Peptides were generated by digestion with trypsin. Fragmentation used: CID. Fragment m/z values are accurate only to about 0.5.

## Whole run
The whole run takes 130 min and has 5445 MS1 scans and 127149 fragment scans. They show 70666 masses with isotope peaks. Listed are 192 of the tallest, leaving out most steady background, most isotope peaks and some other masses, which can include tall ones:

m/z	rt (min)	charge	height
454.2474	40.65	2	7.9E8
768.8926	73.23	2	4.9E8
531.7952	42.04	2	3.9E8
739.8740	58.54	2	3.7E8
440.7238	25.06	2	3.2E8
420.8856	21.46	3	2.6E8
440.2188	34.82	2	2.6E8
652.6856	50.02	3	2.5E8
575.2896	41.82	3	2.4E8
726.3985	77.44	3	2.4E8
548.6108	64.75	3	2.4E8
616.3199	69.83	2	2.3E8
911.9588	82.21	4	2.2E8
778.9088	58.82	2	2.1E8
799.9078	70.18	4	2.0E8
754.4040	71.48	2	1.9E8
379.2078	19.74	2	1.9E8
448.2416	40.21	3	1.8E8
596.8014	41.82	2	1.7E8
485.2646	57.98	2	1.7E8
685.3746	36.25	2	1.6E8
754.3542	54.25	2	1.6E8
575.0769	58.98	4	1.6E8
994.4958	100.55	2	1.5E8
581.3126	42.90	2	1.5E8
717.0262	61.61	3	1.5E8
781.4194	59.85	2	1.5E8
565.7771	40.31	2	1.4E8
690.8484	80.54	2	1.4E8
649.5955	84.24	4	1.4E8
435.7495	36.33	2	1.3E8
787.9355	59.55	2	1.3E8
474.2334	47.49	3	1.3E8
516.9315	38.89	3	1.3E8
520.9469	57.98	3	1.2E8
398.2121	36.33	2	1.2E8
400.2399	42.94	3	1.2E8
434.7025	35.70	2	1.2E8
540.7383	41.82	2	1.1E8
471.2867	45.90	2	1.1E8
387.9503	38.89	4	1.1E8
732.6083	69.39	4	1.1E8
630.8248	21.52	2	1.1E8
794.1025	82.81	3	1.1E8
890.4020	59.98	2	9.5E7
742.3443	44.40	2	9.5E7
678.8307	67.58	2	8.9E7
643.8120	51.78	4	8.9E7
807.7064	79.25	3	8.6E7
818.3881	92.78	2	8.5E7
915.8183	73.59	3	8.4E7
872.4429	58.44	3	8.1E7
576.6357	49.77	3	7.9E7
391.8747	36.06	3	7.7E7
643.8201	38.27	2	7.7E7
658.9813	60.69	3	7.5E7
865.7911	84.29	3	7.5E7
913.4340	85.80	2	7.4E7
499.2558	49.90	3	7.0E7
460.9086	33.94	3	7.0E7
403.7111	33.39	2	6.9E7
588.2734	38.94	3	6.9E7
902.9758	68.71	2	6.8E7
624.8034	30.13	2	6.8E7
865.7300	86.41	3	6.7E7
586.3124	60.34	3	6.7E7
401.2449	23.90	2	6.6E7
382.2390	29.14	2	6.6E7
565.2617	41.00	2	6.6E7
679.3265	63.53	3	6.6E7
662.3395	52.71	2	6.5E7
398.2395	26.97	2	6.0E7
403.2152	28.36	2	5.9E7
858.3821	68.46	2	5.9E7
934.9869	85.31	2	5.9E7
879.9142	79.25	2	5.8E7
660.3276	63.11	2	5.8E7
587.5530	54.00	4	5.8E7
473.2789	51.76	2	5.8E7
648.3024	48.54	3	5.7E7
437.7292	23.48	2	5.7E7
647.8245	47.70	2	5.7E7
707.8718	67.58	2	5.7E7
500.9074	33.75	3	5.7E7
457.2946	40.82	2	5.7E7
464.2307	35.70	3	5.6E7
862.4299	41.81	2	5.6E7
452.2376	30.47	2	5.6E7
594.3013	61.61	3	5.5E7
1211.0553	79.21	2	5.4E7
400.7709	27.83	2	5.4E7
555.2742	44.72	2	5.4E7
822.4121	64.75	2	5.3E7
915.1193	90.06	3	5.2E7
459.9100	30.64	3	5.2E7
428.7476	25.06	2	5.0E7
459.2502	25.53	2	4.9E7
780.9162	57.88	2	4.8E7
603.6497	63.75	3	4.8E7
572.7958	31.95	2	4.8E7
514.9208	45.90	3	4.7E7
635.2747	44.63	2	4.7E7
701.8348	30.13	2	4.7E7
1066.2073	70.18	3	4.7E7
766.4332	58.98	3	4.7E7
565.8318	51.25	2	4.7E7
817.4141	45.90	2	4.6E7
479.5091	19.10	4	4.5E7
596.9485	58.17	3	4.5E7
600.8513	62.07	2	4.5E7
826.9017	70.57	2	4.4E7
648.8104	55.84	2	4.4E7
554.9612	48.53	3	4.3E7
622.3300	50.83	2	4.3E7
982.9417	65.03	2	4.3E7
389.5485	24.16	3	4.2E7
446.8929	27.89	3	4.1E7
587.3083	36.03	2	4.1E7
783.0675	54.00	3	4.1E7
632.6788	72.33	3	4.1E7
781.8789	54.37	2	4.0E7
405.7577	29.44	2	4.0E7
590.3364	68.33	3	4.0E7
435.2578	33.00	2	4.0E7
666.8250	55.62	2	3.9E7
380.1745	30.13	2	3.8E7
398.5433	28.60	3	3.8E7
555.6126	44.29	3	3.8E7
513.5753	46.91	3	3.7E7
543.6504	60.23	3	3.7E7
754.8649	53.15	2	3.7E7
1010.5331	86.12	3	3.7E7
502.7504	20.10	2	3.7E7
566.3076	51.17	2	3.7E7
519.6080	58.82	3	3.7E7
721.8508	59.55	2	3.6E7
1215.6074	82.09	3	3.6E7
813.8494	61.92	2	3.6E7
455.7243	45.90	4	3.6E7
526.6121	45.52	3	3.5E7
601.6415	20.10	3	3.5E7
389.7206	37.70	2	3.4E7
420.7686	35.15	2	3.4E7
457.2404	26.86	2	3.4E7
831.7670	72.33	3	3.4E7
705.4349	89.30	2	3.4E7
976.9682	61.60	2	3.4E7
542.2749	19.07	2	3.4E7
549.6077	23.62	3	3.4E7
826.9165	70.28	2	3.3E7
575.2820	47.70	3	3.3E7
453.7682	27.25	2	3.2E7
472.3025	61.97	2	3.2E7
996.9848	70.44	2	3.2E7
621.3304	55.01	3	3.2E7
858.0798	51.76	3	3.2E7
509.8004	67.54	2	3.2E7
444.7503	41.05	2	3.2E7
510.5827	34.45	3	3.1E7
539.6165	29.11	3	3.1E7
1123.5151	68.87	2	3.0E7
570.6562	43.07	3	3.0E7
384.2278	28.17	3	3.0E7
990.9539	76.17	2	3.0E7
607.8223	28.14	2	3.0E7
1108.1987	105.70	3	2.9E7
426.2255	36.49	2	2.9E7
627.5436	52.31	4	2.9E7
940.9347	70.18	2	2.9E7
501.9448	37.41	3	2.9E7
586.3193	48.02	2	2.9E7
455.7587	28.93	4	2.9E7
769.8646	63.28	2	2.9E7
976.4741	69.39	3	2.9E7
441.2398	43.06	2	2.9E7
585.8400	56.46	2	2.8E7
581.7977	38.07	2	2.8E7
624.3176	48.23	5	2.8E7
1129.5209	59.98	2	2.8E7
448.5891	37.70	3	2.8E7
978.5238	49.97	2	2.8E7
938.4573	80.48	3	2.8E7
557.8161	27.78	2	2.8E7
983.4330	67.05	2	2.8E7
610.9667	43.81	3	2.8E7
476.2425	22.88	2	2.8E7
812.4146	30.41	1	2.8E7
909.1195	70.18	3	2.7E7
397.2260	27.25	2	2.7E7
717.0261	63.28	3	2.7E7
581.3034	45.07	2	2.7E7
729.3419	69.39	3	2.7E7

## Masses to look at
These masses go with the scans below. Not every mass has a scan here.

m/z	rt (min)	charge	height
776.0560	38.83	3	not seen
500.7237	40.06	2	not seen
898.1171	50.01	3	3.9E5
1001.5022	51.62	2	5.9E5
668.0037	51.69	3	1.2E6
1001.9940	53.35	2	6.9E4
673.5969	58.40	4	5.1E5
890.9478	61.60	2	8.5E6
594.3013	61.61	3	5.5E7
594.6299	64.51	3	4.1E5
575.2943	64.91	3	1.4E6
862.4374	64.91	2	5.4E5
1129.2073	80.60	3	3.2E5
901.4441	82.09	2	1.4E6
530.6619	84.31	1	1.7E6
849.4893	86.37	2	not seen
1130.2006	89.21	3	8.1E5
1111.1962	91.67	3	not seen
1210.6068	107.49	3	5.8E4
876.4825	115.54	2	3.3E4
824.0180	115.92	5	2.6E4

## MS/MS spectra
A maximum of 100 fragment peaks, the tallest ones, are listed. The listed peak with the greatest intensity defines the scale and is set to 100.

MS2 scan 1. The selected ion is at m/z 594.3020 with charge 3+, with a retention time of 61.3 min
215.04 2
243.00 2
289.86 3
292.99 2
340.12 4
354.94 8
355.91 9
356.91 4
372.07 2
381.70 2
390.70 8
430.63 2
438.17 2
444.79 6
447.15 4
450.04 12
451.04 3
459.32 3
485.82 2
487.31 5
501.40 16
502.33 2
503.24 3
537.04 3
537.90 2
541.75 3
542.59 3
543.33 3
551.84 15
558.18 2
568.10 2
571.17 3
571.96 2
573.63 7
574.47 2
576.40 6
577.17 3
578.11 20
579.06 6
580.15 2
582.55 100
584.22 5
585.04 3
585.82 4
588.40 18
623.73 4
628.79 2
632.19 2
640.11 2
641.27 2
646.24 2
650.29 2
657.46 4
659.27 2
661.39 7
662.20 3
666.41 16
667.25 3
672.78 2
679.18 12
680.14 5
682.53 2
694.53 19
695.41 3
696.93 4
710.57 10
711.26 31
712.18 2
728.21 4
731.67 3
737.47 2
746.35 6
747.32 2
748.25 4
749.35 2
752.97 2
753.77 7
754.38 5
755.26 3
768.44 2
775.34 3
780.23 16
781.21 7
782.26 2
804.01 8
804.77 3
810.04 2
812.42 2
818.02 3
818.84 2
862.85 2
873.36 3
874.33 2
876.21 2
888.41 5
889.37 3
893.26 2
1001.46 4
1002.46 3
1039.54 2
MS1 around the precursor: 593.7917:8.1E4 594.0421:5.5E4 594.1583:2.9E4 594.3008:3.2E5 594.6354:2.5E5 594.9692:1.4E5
Putative peptide: KQFLEELLTTQC(cam)DR
Probability: 99%
Alternatives: n/a
Assignments:
y4: 578.11
precursor-18^3: 588.40
b8^2: 501.40
b11^2: 666.41
y6: 780.23
b9^2: 551.84
y3: 450.04
y5: 679.18
y6 iso1: 781.21
y4 iso1: 579.06
b7: 888.41
y5 iso1: 680.14
b8: 1001.46
b7 iso1: 889.37
b6: 775.34
y3 iso1: 451.04
b8 iso1: 1002.46

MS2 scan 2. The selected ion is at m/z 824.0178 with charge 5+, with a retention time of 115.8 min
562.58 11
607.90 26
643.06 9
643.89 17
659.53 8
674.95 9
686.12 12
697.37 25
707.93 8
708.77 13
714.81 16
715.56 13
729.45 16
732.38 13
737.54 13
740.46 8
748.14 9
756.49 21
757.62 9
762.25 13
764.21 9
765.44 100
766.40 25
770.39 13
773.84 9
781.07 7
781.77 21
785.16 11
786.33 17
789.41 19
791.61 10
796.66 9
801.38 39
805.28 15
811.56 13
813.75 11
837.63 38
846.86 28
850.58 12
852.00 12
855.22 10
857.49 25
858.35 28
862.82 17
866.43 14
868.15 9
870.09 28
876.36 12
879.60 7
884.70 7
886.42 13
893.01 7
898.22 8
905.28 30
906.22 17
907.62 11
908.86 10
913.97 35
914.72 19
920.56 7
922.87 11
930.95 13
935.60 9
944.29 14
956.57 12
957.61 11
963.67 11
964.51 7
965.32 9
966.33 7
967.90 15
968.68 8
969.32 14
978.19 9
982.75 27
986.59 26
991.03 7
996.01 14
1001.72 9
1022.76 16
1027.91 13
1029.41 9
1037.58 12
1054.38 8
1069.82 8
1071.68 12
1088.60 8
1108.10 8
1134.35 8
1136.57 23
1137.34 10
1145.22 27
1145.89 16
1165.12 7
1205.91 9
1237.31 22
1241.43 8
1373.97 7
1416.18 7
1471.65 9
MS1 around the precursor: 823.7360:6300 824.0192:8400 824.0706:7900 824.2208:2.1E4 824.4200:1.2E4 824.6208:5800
Putative peptide: LEEVSPDVVSQVLHYLYTSEIALDEASVQDLFAAAHR via the M+1 peak
Probability: 65%
Alternatives: n/a
Assignments:
y14^2: 765.44
y17^2: 913.97
b20^2 or y21-18^2: 1145.22
b17^2: 986.59
b22^2: 1237.31
b7: 770.39
y13^2: 707.93
b25^2: 1416.18

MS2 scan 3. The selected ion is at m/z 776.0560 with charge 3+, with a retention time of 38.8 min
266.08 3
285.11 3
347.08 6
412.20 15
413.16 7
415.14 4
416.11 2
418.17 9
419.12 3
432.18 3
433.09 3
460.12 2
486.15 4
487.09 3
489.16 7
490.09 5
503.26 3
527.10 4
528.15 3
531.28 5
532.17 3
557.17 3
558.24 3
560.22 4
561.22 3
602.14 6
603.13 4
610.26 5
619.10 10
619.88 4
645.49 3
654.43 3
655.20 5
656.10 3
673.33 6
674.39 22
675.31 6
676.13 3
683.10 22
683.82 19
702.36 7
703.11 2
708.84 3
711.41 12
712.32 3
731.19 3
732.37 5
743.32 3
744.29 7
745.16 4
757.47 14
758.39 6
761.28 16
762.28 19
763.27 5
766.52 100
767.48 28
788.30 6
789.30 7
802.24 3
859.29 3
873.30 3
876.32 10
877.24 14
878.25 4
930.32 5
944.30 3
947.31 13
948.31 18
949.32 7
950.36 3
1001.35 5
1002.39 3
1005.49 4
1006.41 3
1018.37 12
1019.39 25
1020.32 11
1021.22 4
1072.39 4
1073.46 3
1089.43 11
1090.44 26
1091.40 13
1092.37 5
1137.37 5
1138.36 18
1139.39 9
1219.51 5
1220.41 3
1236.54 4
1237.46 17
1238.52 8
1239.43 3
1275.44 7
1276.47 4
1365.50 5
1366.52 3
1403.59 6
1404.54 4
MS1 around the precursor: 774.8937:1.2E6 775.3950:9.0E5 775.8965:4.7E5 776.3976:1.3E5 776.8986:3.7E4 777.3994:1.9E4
Putative peptide: unidentified

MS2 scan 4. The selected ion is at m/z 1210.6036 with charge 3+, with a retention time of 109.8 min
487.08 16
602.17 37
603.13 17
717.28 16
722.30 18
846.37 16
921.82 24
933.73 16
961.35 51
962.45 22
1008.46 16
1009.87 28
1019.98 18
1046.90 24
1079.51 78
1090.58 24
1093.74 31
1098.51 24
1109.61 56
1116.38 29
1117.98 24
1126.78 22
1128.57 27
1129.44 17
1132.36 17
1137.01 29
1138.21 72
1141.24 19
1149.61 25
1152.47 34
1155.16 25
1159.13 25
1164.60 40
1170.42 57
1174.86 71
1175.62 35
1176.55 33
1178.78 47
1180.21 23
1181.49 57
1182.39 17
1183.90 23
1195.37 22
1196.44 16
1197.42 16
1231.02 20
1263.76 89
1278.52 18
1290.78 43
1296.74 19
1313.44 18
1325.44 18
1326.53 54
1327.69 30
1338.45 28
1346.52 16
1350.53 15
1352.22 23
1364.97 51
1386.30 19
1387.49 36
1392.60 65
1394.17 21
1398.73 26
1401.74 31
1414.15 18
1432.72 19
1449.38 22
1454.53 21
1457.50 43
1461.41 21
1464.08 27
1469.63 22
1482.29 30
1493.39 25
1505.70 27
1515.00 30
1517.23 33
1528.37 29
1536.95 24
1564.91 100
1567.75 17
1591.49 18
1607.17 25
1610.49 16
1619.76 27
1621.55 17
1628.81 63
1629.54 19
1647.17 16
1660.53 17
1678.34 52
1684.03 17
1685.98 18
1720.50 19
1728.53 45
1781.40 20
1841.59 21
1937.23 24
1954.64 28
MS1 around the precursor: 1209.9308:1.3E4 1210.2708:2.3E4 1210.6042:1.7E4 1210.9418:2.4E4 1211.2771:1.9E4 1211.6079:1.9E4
Putative peptide: YFVSSGSVTVNADSSVQ(deam)LLAEEAVTLDMLDLGAAR
Probability: 35%
Alternatives: YFVSSGSVTVN(deam)ADSSVQLLAEEAVTLDMLDLGAAR [25%]; YFVSSGSVTVNADSSVQLLAEEAVTLDMLDLGAAR via the M+1 peak [10%]
Assignments for the first candidate:
b27^2: 1392.60
b31^2: 1628.81
y9: 961.35
b23^2: 1178.78
b34^2: 1728.53
y6: 602.17
y22^2: 1152.47
b29-18^2: 1505.70
b31-18^2: 1619.76
b18^2: 921.82
y9 iso1: 962.45
b12-17: 1195.37
b25^2: 1278.52
y6 iso1: 603.13
y33^2: 1660.53
y8: 846.37
y5: 487.08
b12-17 iso1: 1196.44

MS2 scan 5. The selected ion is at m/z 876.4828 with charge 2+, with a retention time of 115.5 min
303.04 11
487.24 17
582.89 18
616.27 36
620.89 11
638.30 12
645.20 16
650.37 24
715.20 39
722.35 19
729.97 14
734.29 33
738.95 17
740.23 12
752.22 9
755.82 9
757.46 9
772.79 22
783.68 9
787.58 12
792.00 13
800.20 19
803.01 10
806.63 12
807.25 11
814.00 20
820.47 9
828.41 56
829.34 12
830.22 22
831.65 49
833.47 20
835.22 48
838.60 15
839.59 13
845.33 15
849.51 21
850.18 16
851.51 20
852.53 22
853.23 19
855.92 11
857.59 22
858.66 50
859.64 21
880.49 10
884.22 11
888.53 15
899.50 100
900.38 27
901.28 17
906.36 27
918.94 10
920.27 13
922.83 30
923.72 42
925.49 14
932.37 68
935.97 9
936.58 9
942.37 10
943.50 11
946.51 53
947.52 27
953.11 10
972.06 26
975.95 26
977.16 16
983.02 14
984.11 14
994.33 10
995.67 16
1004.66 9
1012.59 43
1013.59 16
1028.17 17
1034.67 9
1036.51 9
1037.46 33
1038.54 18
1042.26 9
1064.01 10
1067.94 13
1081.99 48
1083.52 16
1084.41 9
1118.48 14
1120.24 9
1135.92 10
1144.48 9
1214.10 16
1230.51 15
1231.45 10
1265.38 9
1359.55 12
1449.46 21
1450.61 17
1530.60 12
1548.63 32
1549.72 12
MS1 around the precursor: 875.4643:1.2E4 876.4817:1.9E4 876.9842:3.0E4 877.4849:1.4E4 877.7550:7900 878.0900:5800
Putative peptide: GTSFEFALAIVEALVGK
Probability: 99%
Alternatives: n/a
Assignments:
y9: 899.50
y8: 828.41
b8-18: 835.22
y10: 1012.59
y7: 715.20
y6: 616.27
b10: 1037.46
b15: 1548.63
y9 iso1: 900.38
b9-18: 906.36
b8: 853.23
b10 iso1: 1038.54
y5: 487.24
y11: 1083.52
y10 iso1: 1013.59
y12: 1230.51
b11-18: 1118.48
y8 iso1: 829.34
b7: 740.23
b15 iso1: 1549.72
y3: 303.04
y12 iso1: 1231.45
y11 iso1: 1084.41

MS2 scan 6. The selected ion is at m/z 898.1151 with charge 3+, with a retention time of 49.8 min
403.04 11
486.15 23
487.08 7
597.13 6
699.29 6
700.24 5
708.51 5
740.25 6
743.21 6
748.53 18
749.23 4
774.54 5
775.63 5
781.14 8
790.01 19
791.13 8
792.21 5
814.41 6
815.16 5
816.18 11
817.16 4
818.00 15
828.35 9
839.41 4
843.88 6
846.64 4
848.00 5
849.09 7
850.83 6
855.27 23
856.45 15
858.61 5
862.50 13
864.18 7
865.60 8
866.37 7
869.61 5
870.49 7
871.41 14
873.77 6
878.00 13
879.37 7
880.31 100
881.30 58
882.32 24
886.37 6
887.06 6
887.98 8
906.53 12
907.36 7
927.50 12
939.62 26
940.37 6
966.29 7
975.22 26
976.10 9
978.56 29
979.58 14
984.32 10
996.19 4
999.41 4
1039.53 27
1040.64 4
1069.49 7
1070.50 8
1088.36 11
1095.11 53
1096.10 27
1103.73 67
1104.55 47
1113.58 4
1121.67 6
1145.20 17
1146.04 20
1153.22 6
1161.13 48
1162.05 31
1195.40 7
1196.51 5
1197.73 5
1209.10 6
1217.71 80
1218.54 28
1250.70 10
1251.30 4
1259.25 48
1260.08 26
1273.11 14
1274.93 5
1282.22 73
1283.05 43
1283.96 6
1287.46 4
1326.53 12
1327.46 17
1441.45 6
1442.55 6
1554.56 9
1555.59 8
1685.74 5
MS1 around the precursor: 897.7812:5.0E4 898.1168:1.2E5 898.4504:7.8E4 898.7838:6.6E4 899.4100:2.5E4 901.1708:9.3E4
Putative peptide: KEIDQEAAVEVSQLRDPQHDLDR via the M+1 peak
Probability: 90%
Alternatives: n/a
Assignments:
y7: 880.31
y21^2: 1217.71
y22^2: 1282.22
y19^2: 1103.73
y7 iso1: 881.30
b22^2: 1259.25
y20^2: 1161.13
y8-17: 978.56
y18^2: 1039.53
y17^2: 975.22
y16^2: 939.62
b4: 486.15
y22^3: 855.27
y13^2: 790.01
b20^2: 1145.20
y8-17 iso1: 979.58
y22-18^2: 1273.11
y7-18: 862.50
b16^2: 906.53
y3: 403.04
b9: 984.32
y13-18^2: 781.14
b4 iso1: 487.08
b6: 743.21
b7: 814.41
b10: 1113.58

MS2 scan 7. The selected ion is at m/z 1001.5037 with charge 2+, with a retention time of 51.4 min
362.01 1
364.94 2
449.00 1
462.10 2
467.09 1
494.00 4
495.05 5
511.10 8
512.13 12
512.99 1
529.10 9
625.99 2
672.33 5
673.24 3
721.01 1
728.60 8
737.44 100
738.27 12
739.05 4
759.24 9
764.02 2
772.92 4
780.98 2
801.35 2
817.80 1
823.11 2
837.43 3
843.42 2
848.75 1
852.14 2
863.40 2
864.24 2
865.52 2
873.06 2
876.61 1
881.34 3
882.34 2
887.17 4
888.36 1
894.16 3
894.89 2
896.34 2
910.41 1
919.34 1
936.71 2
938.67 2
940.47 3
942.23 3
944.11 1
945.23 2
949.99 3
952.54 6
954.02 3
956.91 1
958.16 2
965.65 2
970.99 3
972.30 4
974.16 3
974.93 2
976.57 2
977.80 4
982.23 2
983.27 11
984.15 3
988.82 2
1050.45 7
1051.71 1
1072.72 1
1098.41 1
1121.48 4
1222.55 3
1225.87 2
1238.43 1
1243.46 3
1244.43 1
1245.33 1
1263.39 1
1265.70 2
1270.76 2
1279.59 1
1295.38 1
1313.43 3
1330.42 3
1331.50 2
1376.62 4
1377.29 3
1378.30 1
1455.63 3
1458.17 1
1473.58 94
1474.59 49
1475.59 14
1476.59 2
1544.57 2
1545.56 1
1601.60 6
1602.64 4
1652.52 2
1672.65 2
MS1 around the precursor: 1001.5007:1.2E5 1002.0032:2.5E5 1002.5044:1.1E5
Putative peptide: NTNAGAPPGTAYQSPLSLSR
Probability: 99%
Alternatives: n/a
Assignments:
y14^2: 737.44
y14: 1473.58
y14 iso1: 1474.59
b6-17: 512.13
b6: 529.10
y7: 759.24
b6-18: 511.10
y9: 1050.45
y16: 1601.60
y6: 672.33
y13: 1376.62
y16 iso1: 1602.64
y15^2: 772.92
y10: 1121.48
b14: 1330.42
y11: 1222.55
b10: 881.34
b13: 1243.46
y6 iso1: 673.24
y14-18: 1455.63
b14-17: 1313.43
y4: 462.10
y16^2: 801.35
b10 iso1: 882.34
b14 iso1: 1331.50
b13 iso1: 1244.43
b6-17 iso1: 512.99

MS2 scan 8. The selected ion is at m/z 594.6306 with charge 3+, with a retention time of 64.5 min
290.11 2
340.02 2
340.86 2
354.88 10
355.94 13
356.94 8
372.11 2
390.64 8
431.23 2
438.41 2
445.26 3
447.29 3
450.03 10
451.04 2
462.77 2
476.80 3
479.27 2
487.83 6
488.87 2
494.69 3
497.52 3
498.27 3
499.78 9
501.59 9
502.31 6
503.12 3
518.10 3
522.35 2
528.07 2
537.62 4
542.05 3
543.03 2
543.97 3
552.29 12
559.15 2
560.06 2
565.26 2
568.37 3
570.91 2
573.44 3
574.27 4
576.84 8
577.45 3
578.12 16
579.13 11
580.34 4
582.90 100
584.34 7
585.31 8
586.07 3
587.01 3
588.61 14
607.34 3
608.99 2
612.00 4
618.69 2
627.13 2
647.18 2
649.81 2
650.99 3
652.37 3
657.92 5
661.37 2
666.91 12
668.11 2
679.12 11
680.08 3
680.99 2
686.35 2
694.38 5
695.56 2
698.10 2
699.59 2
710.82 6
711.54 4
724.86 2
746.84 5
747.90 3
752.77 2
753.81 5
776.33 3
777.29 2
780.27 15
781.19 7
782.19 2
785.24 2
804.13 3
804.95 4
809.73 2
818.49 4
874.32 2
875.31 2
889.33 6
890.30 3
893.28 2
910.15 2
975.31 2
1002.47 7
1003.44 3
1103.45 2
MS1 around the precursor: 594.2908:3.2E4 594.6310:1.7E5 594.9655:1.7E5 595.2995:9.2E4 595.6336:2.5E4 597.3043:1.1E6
Against scan 1, the neutral mass is about 0.99 Da heavier. Shared peaks include scan 1's b8^2, b9^2, b11^2, y3, y4, y5 and y6.
Putative peptide: KQ(deam)FLEELLTTQC(cam)DR
Probability: 95%
Alternatives: n/a
Assignments:
y4: 578.12
y6: 780.27
precursor-18^3: 588.61
b9^2: 552.29
b11^2: 666.91
y5: 679.12
y3: 450.03
b8^2: 501.59
y6^2: 390.64
b8: 1002.47
y6 iso1: 781.19
b7: 889.33
b12^2: 746.84
y5 iso1: 680.08
b4: 518.10
b8 iso1: 1003.44
b7 iso1: 890.30
b6: 776.33
y2: 290.11
y7: 893.28
b9: 1103.45
y3 iso1: 451.04

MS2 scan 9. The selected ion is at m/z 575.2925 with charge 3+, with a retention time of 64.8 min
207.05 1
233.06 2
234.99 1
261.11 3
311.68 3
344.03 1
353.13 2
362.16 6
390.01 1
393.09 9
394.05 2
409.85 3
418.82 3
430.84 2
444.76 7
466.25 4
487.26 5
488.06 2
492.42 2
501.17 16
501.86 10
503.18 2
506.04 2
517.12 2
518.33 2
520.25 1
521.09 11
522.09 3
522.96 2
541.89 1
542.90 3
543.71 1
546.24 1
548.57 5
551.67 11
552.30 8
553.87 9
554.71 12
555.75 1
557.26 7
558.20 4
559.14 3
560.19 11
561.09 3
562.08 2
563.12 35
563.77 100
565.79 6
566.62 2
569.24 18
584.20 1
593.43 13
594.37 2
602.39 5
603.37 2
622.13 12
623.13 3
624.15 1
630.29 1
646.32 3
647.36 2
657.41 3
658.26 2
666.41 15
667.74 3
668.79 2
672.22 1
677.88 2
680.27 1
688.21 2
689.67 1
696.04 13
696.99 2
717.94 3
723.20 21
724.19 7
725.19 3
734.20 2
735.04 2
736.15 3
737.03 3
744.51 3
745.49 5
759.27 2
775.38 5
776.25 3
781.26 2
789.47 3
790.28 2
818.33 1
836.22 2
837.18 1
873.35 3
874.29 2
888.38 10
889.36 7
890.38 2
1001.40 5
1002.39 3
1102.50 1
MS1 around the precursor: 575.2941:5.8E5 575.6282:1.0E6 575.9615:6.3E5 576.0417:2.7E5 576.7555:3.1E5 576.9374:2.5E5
Compared with scan 1, the neutral mass is about 57.03 Da lighter. Recurring here: that scan's b7, b8, b8^2, b9^2 and b11^2. Shifted by that mass: scan 1's y3 to 393.09, y4 to 521.09, y5 to 622.13, y6 to 723.20.
Putative peptide: KQFLEELLTTQCDR
Probability: 99%
Alternatives: n/a
Assignments:
y6: 723.20
precursor-18^3: 569.24
b8^2: 501.17
b11^2: 666.41
b10-18^2: 593.43
y5: 622.13
y4: 521.09
b9^2: 551.67
b7: 888.38
y3: 393.09
b7 iso1: 889.36
y6 iso1: 724.19
b7^2: 444.76
b8: 1001.40
b10^2: 602.39
y7^2: 418.82
b12^2: 717.94
b5: 646.32
y5 iso1: 623.13
b8 iso1: 1002.39
y4 iso1: 522.09
y7: 836.22
y12^2: 734.20
b5 iso1: 647.36
y3 iso1: 394.05
y7 iso1: 837.18

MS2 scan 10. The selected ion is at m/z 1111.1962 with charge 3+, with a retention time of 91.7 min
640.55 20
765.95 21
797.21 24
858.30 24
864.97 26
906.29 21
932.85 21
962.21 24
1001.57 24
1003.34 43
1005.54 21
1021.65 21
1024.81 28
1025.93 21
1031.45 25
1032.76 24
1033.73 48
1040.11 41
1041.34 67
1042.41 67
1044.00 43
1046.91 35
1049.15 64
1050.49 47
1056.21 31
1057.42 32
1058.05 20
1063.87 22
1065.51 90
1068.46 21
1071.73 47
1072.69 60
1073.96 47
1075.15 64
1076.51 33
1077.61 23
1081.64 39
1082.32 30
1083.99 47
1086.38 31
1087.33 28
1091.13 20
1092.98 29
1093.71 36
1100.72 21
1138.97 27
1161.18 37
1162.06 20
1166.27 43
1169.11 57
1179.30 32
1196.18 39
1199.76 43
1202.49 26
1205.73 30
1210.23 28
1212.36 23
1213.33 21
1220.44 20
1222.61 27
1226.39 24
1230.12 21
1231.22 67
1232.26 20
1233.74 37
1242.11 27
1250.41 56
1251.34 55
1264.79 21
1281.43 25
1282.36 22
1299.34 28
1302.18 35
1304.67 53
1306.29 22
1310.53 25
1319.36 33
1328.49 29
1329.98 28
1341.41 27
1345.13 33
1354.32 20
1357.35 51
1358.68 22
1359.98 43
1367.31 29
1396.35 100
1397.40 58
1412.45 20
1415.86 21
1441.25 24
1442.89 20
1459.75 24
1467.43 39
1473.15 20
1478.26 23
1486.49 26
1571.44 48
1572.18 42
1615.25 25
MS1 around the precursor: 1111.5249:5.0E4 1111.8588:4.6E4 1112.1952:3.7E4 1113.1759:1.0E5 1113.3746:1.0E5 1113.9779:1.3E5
Putative peptide: YTIVVSATASDAAPLQYLAPYSGCSMGEYFR
Probability: 40%
Alternatives: n/a
Assignments:
y12: 1396.35
y18^2: 1041.34
y9: 1049.15
y12 iso1: 1397.40
b13: 1250.41
b13 iso1: 1251.34
b27^2: 1359.98
y13: 1467.43
b12: 1179.30
y11: 1299.34
y11-18: 1281.43
y11-18 iso1: 1282.36
b18^2: 932.85
b9: 906.29

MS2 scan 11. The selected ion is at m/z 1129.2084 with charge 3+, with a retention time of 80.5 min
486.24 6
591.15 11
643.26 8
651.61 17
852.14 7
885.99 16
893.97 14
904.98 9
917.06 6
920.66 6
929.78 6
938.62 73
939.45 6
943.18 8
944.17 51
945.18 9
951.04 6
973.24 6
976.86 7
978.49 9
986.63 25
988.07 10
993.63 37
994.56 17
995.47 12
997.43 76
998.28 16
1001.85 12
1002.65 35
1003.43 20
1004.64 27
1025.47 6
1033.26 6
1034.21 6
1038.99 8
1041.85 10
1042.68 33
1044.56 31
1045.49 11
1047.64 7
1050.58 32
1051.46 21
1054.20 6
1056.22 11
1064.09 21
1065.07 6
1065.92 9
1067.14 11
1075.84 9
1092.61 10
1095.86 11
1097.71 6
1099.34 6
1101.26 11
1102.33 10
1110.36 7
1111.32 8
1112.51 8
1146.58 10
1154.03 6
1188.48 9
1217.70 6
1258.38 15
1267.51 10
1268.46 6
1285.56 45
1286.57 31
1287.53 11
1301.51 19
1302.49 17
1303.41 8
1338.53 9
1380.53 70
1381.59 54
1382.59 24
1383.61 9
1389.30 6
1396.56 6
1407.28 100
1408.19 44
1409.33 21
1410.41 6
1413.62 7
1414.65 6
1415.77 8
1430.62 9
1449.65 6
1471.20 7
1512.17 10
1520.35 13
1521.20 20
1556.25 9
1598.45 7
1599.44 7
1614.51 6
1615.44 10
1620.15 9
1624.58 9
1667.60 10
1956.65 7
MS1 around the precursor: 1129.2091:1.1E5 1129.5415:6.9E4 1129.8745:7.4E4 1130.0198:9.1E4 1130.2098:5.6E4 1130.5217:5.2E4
Putative peptide: FILDGWHEM(ox)EPENPLFQPSPSMNNLVAQK via the M+1 peak
Probability: 85%
Alternatives: n/a
Assignments:
y12: 1285.56
b17^2: 1050.58
y12 iso1: 1286.57
y9 or y26^3: 1004.64
b16^2: 986.63
y16^2: 885.99
b26^2: 1520.35
y19^2: 1056.22
b28^2: 1620.15
y11: 1188.48
y12^2: 643.26
y17^2: 943.18
y13: 1413.62
b18^2: 1099.34
b13: 1614.51
y13 iso1: 1414.65

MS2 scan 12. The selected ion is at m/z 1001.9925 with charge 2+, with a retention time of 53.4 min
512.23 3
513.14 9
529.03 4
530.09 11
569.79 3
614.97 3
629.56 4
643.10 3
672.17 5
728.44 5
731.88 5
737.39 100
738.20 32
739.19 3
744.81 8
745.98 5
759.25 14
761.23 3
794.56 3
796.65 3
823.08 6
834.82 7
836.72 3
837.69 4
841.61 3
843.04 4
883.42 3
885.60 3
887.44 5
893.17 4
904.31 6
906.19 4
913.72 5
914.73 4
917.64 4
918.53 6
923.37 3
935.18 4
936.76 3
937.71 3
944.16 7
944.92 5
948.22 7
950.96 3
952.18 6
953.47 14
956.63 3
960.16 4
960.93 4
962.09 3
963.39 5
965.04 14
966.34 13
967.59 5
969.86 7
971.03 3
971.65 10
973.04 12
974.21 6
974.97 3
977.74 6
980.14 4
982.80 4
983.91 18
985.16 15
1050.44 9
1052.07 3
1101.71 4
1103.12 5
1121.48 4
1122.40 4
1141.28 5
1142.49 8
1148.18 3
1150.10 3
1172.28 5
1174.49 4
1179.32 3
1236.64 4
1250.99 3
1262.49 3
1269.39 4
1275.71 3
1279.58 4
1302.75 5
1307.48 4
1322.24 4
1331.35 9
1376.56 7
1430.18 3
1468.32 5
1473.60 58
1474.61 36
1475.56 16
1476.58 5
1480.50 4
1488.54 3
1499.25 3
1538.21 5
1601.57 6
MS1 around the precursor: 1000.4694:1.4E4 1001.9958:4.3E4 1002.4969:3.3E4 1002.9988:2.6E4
Compared with scan 7, this peptide measures about 0.98 Da heavier. Shared peaks include that scan's y7, y9, y10, y13, y14 and y14^2.
Putative peptide: NTN(deam)AGAPPGTAYQSPLSLSR
Probability: 80%
Alternatives: N(deam)TNAGAPPGTAYQSPLSLSR [15%]
Positional isomers that this scan does not fully resolve.
Assignments for the first candidate:
y14^2: 737.39
y14: 1473.60
y14 iso1: 1474.61
y7: 759.25
b11: 953.47
b6: 530.09
b14: 1331.35
y9: 1050.44
b6-17: 513.14
y13: 1376.56
y8: 887.44
y10: 1121.48
y12: 1279.58
y12-17: 1262.49

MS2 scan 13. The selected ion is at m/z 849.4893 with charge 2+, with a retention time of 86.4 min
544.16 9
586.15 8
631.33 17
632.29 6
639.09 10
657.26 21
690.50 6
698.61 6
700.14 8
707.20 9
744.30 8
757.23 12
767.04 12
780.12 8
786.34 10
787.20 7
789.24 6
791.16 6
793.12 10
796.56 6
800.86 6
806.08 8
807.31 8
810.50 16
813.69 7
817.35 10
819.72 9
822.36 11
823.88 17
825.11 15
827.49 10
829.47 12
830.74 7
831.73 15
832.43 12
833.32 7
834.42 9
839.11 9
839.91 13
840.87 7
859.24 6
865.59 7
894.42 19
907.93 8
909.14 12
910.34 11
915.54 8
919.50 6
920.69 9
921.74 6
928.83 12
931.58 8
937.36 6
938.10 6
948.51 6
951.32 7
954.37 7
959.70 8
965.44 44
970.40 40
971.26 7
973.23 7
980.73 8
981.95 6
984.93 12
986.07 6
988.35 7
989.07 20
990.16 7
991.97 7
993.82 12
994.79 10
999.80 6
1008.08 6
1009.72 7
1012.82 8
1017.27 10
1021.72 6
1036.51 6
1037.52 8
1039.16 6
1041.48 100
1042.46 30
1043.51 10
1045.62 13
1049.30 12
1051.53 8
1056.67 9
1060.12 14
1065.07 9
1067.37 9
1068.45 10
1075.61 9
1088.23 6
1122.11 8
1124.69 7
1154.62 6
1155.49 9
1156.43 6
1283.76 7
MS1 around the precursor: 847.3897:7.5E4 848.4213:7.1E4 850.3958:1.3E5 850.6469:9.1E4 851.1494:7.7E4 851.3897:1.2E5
Putative peptide: AITQ(deam)ELPSLLGSIGLGK
Probability: 95%
Alternatives: n/a
Assignments:
y11: 1041.48
y11 iso1: 1042.46
b6: 657.26
y7: 631.33
b5: 544.16
b10: 1067.37
y8: 744.30
y13: 1283.76
b11: 1124.69
b9: 954.37
b9-17: 937.36
y12: 1154.62
y7 iso1: 632.29

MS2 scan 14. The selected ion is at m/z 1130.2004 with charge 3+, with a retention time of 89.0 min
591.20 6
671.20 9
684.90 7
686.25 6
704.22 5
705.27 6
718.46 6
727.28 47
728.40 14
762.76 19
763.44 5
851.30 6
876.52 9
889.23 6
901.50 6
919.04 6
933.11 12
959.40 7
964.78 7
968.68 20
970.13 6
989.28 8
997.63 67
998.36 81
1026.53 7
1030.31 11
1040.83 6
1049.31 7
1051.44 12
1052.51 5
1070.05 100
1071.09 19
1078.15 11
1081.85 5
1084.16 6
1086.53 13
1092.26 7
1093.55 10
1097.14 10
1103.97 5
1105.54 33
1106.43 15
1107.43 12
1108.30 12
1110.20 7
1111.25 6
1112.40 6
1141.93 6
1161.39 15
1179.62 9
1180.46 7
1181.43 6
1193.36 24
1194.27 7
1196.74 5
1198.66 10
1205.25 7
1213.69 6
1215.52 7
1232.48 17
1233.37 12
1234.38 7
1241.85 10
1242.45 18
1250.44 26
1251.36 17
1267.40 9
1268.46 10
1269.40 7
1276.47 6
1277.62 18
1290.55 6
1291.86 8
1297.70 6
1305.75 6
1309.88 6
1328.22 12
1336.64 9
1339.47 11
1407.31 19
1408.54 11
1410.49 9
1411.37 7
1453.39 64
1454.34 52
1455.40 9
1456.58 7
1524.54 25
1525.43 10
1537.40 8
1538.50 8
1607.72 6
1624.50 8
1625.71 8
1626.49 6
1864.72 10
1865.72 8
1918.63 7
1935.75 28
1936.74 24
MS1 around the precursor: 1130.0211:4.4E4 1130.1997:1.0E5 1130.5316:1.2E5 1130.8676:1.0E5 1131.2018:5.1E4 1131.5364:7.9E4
Putative peptide: YTIVVSATASDAAPLQYLAPYSGC(cam)SMGEYFR
Probability: 99%
Alternatives: n/a
Assignments:
y18^2: 1070.05
y12: 1453.39
y12 iso1: 1454.34
y12^2: 727.28
y19^2: 1105.54
b19: 1935.75
b13 or b24^2: 1250.44
y13: 1524.54
y10: 1193.36
b19 iso1: 1936.74
b19^2: 968.68
y26^2: 1407.31
y13^2: 762.76
y23^2: 1277.62
y22^2: 1242.45
b13-18: 1232.48
b12-18 or b23-18^2: 1161.39
b13-18 iso1: 1233.37
b18^2: 933.11
y24^2: 1328.22
y11-17: 1339.47
b18: 1864.72
y21^2: 1198.66
y13 iso1: 1525.43
y23-18^2: 1268.46
b12: 1179.62
b17^2: 876.52
y5: 671.20
b18 iso1: 1865.72
b12 iso1: 1180.46
b19-18^2: 959.40
y10 iso1: 1194.27
y16^2: 964.78
y8: 1049.31
b30^2: 1607.72
b22^2: 1141.93
y7: 889.23

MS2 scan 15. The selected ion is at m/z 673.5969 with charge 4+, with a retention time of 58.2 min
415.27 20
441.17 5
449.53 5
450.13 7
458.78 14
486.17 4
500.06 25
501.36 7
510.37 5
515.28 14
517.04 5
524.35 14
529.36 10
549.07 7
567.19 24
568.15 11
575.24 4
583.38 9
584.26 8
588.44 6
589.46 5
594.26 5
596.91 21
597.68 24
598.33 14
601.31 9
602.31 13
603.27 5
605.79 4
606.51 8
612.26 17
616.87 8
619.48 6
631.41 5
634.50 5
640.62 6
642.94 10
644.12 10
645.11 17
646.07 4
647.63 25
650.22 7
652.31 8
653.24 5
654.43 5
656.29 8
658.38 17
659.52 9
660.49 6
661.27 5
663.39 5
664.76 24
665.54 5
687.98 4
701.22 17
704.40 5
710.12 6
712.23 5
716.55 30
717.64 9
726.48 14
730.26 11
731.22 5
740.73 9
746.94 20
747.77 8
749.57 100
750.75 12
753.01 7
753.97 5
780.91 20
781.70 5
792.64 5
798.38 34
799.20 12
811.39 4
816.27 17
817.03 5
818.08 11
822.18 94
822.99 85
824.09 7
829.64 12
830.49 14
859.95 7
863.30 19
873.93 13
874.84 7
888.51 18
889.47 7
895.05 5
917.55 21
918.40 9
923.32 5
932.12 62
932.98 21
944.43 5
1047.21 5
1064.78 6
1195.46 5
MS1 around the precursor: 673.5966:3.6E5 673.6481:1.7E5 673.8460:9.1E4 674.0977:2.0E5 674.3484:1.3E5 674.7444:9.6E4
Putative peptide: NLAHQHQSMFPTLEIDVEGQLKR
Probability: 99%
Alternatives: n/a
Assignments:
y13^2: 749.57
y21^3: 822.18
y16^2 or b16^2: 932.12
y20^3: 798.38
b10^2: 597.68
b7^2 or y7^2: 415.27
y15^2 or a8: 888.51
b6 or y12^2: 701.22
b9^2: 524.35
b8^2: 458.78
y7: 829.64
y6: 730.26
b14^2: 818.08
y9^2: 529.36
y5: 601.31
y5-18 or b15^3: 583.38
y8: 944.43
y6 iso1: 731.22

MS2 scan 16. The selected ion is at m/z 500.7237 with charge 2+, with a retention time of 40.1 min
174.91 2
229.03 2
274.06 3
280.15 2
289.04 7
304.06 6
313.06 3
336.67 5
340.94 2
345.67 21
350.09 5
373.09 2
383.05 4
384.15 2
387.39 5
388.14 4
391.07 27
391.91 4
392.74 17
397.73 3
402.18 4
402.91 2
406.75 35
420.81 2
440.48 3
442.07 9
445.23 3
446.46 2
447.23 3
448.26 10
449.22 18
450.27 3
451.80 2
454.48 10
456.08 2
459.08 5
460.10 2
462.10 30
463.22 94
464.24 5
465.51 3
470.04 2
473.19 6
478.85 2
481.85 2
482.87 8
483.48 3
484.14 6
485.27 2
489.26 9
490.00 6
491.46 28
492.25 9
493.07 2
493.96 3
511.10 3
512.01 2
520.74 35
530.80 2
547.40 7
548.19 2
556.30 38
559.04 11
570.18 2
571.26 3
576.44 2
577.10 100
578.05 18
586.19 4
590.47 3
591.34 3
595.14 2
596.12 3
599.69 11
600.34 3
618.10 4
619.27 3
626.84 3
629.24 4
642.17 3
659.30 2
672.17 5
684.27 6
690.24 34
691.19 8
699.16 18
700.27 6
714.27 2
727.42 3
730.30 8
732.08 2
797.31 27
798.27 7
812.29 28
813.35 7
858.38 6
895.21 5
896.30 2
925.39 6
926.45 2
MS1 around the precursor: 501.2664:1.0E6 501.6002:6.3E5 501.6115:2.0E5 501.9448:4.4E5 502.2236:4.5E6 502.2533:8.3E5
Putative peptide: ALSSMGANYS
Probability: 80%
Alternatives: n/a
Assignments:
y4: 454.48
b6: 547.40
y3: 383.05
y6: 642.17
b7-18: 600.34

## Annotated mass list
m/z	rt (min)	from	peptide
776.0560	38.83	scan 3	unknown
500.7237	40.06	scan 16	ALSSMGANYS (uncertain)
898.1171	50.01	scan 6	KEIDQEAAVEVSQLRDPQHDLDR via the M+1 peak
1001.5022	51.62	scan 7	NTNAGAPPGTAYQSPLSLSR
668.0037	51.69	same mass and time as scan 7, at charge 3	NTNAGAPPGTAYQSPLSLSR
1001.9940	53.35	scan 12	NTN(deam)AGAPPGTAYQSPLSLSR (site uncertain)
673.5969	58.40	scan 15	NLAHQHQSMFPTLEIDVEGQLKR
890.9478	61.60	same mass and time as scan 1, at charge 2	KQFLEELLTTQC(cam)DR
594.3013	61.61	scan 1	KQFLEELLTTQC(cam)DR
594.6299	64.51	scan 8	KQ(deam)FLEELLTTQC(cam)DR
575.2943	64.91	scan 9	KQFLEELLTTQCDR
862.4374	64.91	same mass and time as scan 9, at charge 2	KQFLEELLTTQCDR
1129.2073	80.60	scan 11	FILDGWHEM(ox)EPENPLFQPSPSMNNLVAQK via the M+1 peak
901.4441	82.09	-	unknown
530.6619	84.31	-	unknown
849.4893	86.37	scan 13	AITQ(deam)ELPSLLGSIGLGK
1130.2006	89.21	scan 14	YTIVVSATASDAAPLQYLAPYSGC(cam)SMGEYFR
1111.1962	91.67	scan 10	YTIVVSATASDAAPLQYLAPYSGCSMGEYFR (only a guess)
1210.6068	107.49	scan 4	YFVSSGSVTVNADSSVQ(deam)LLAEEAVTLDMLDLGAAR (only a guess)
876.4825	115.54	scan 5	GTSFEFALAIVEALVGK
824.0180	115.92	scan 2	LEEVSPDVVSQVLHYLYTSEIALDEASVQDLFAAAHR via the M+1 peak (uncertain)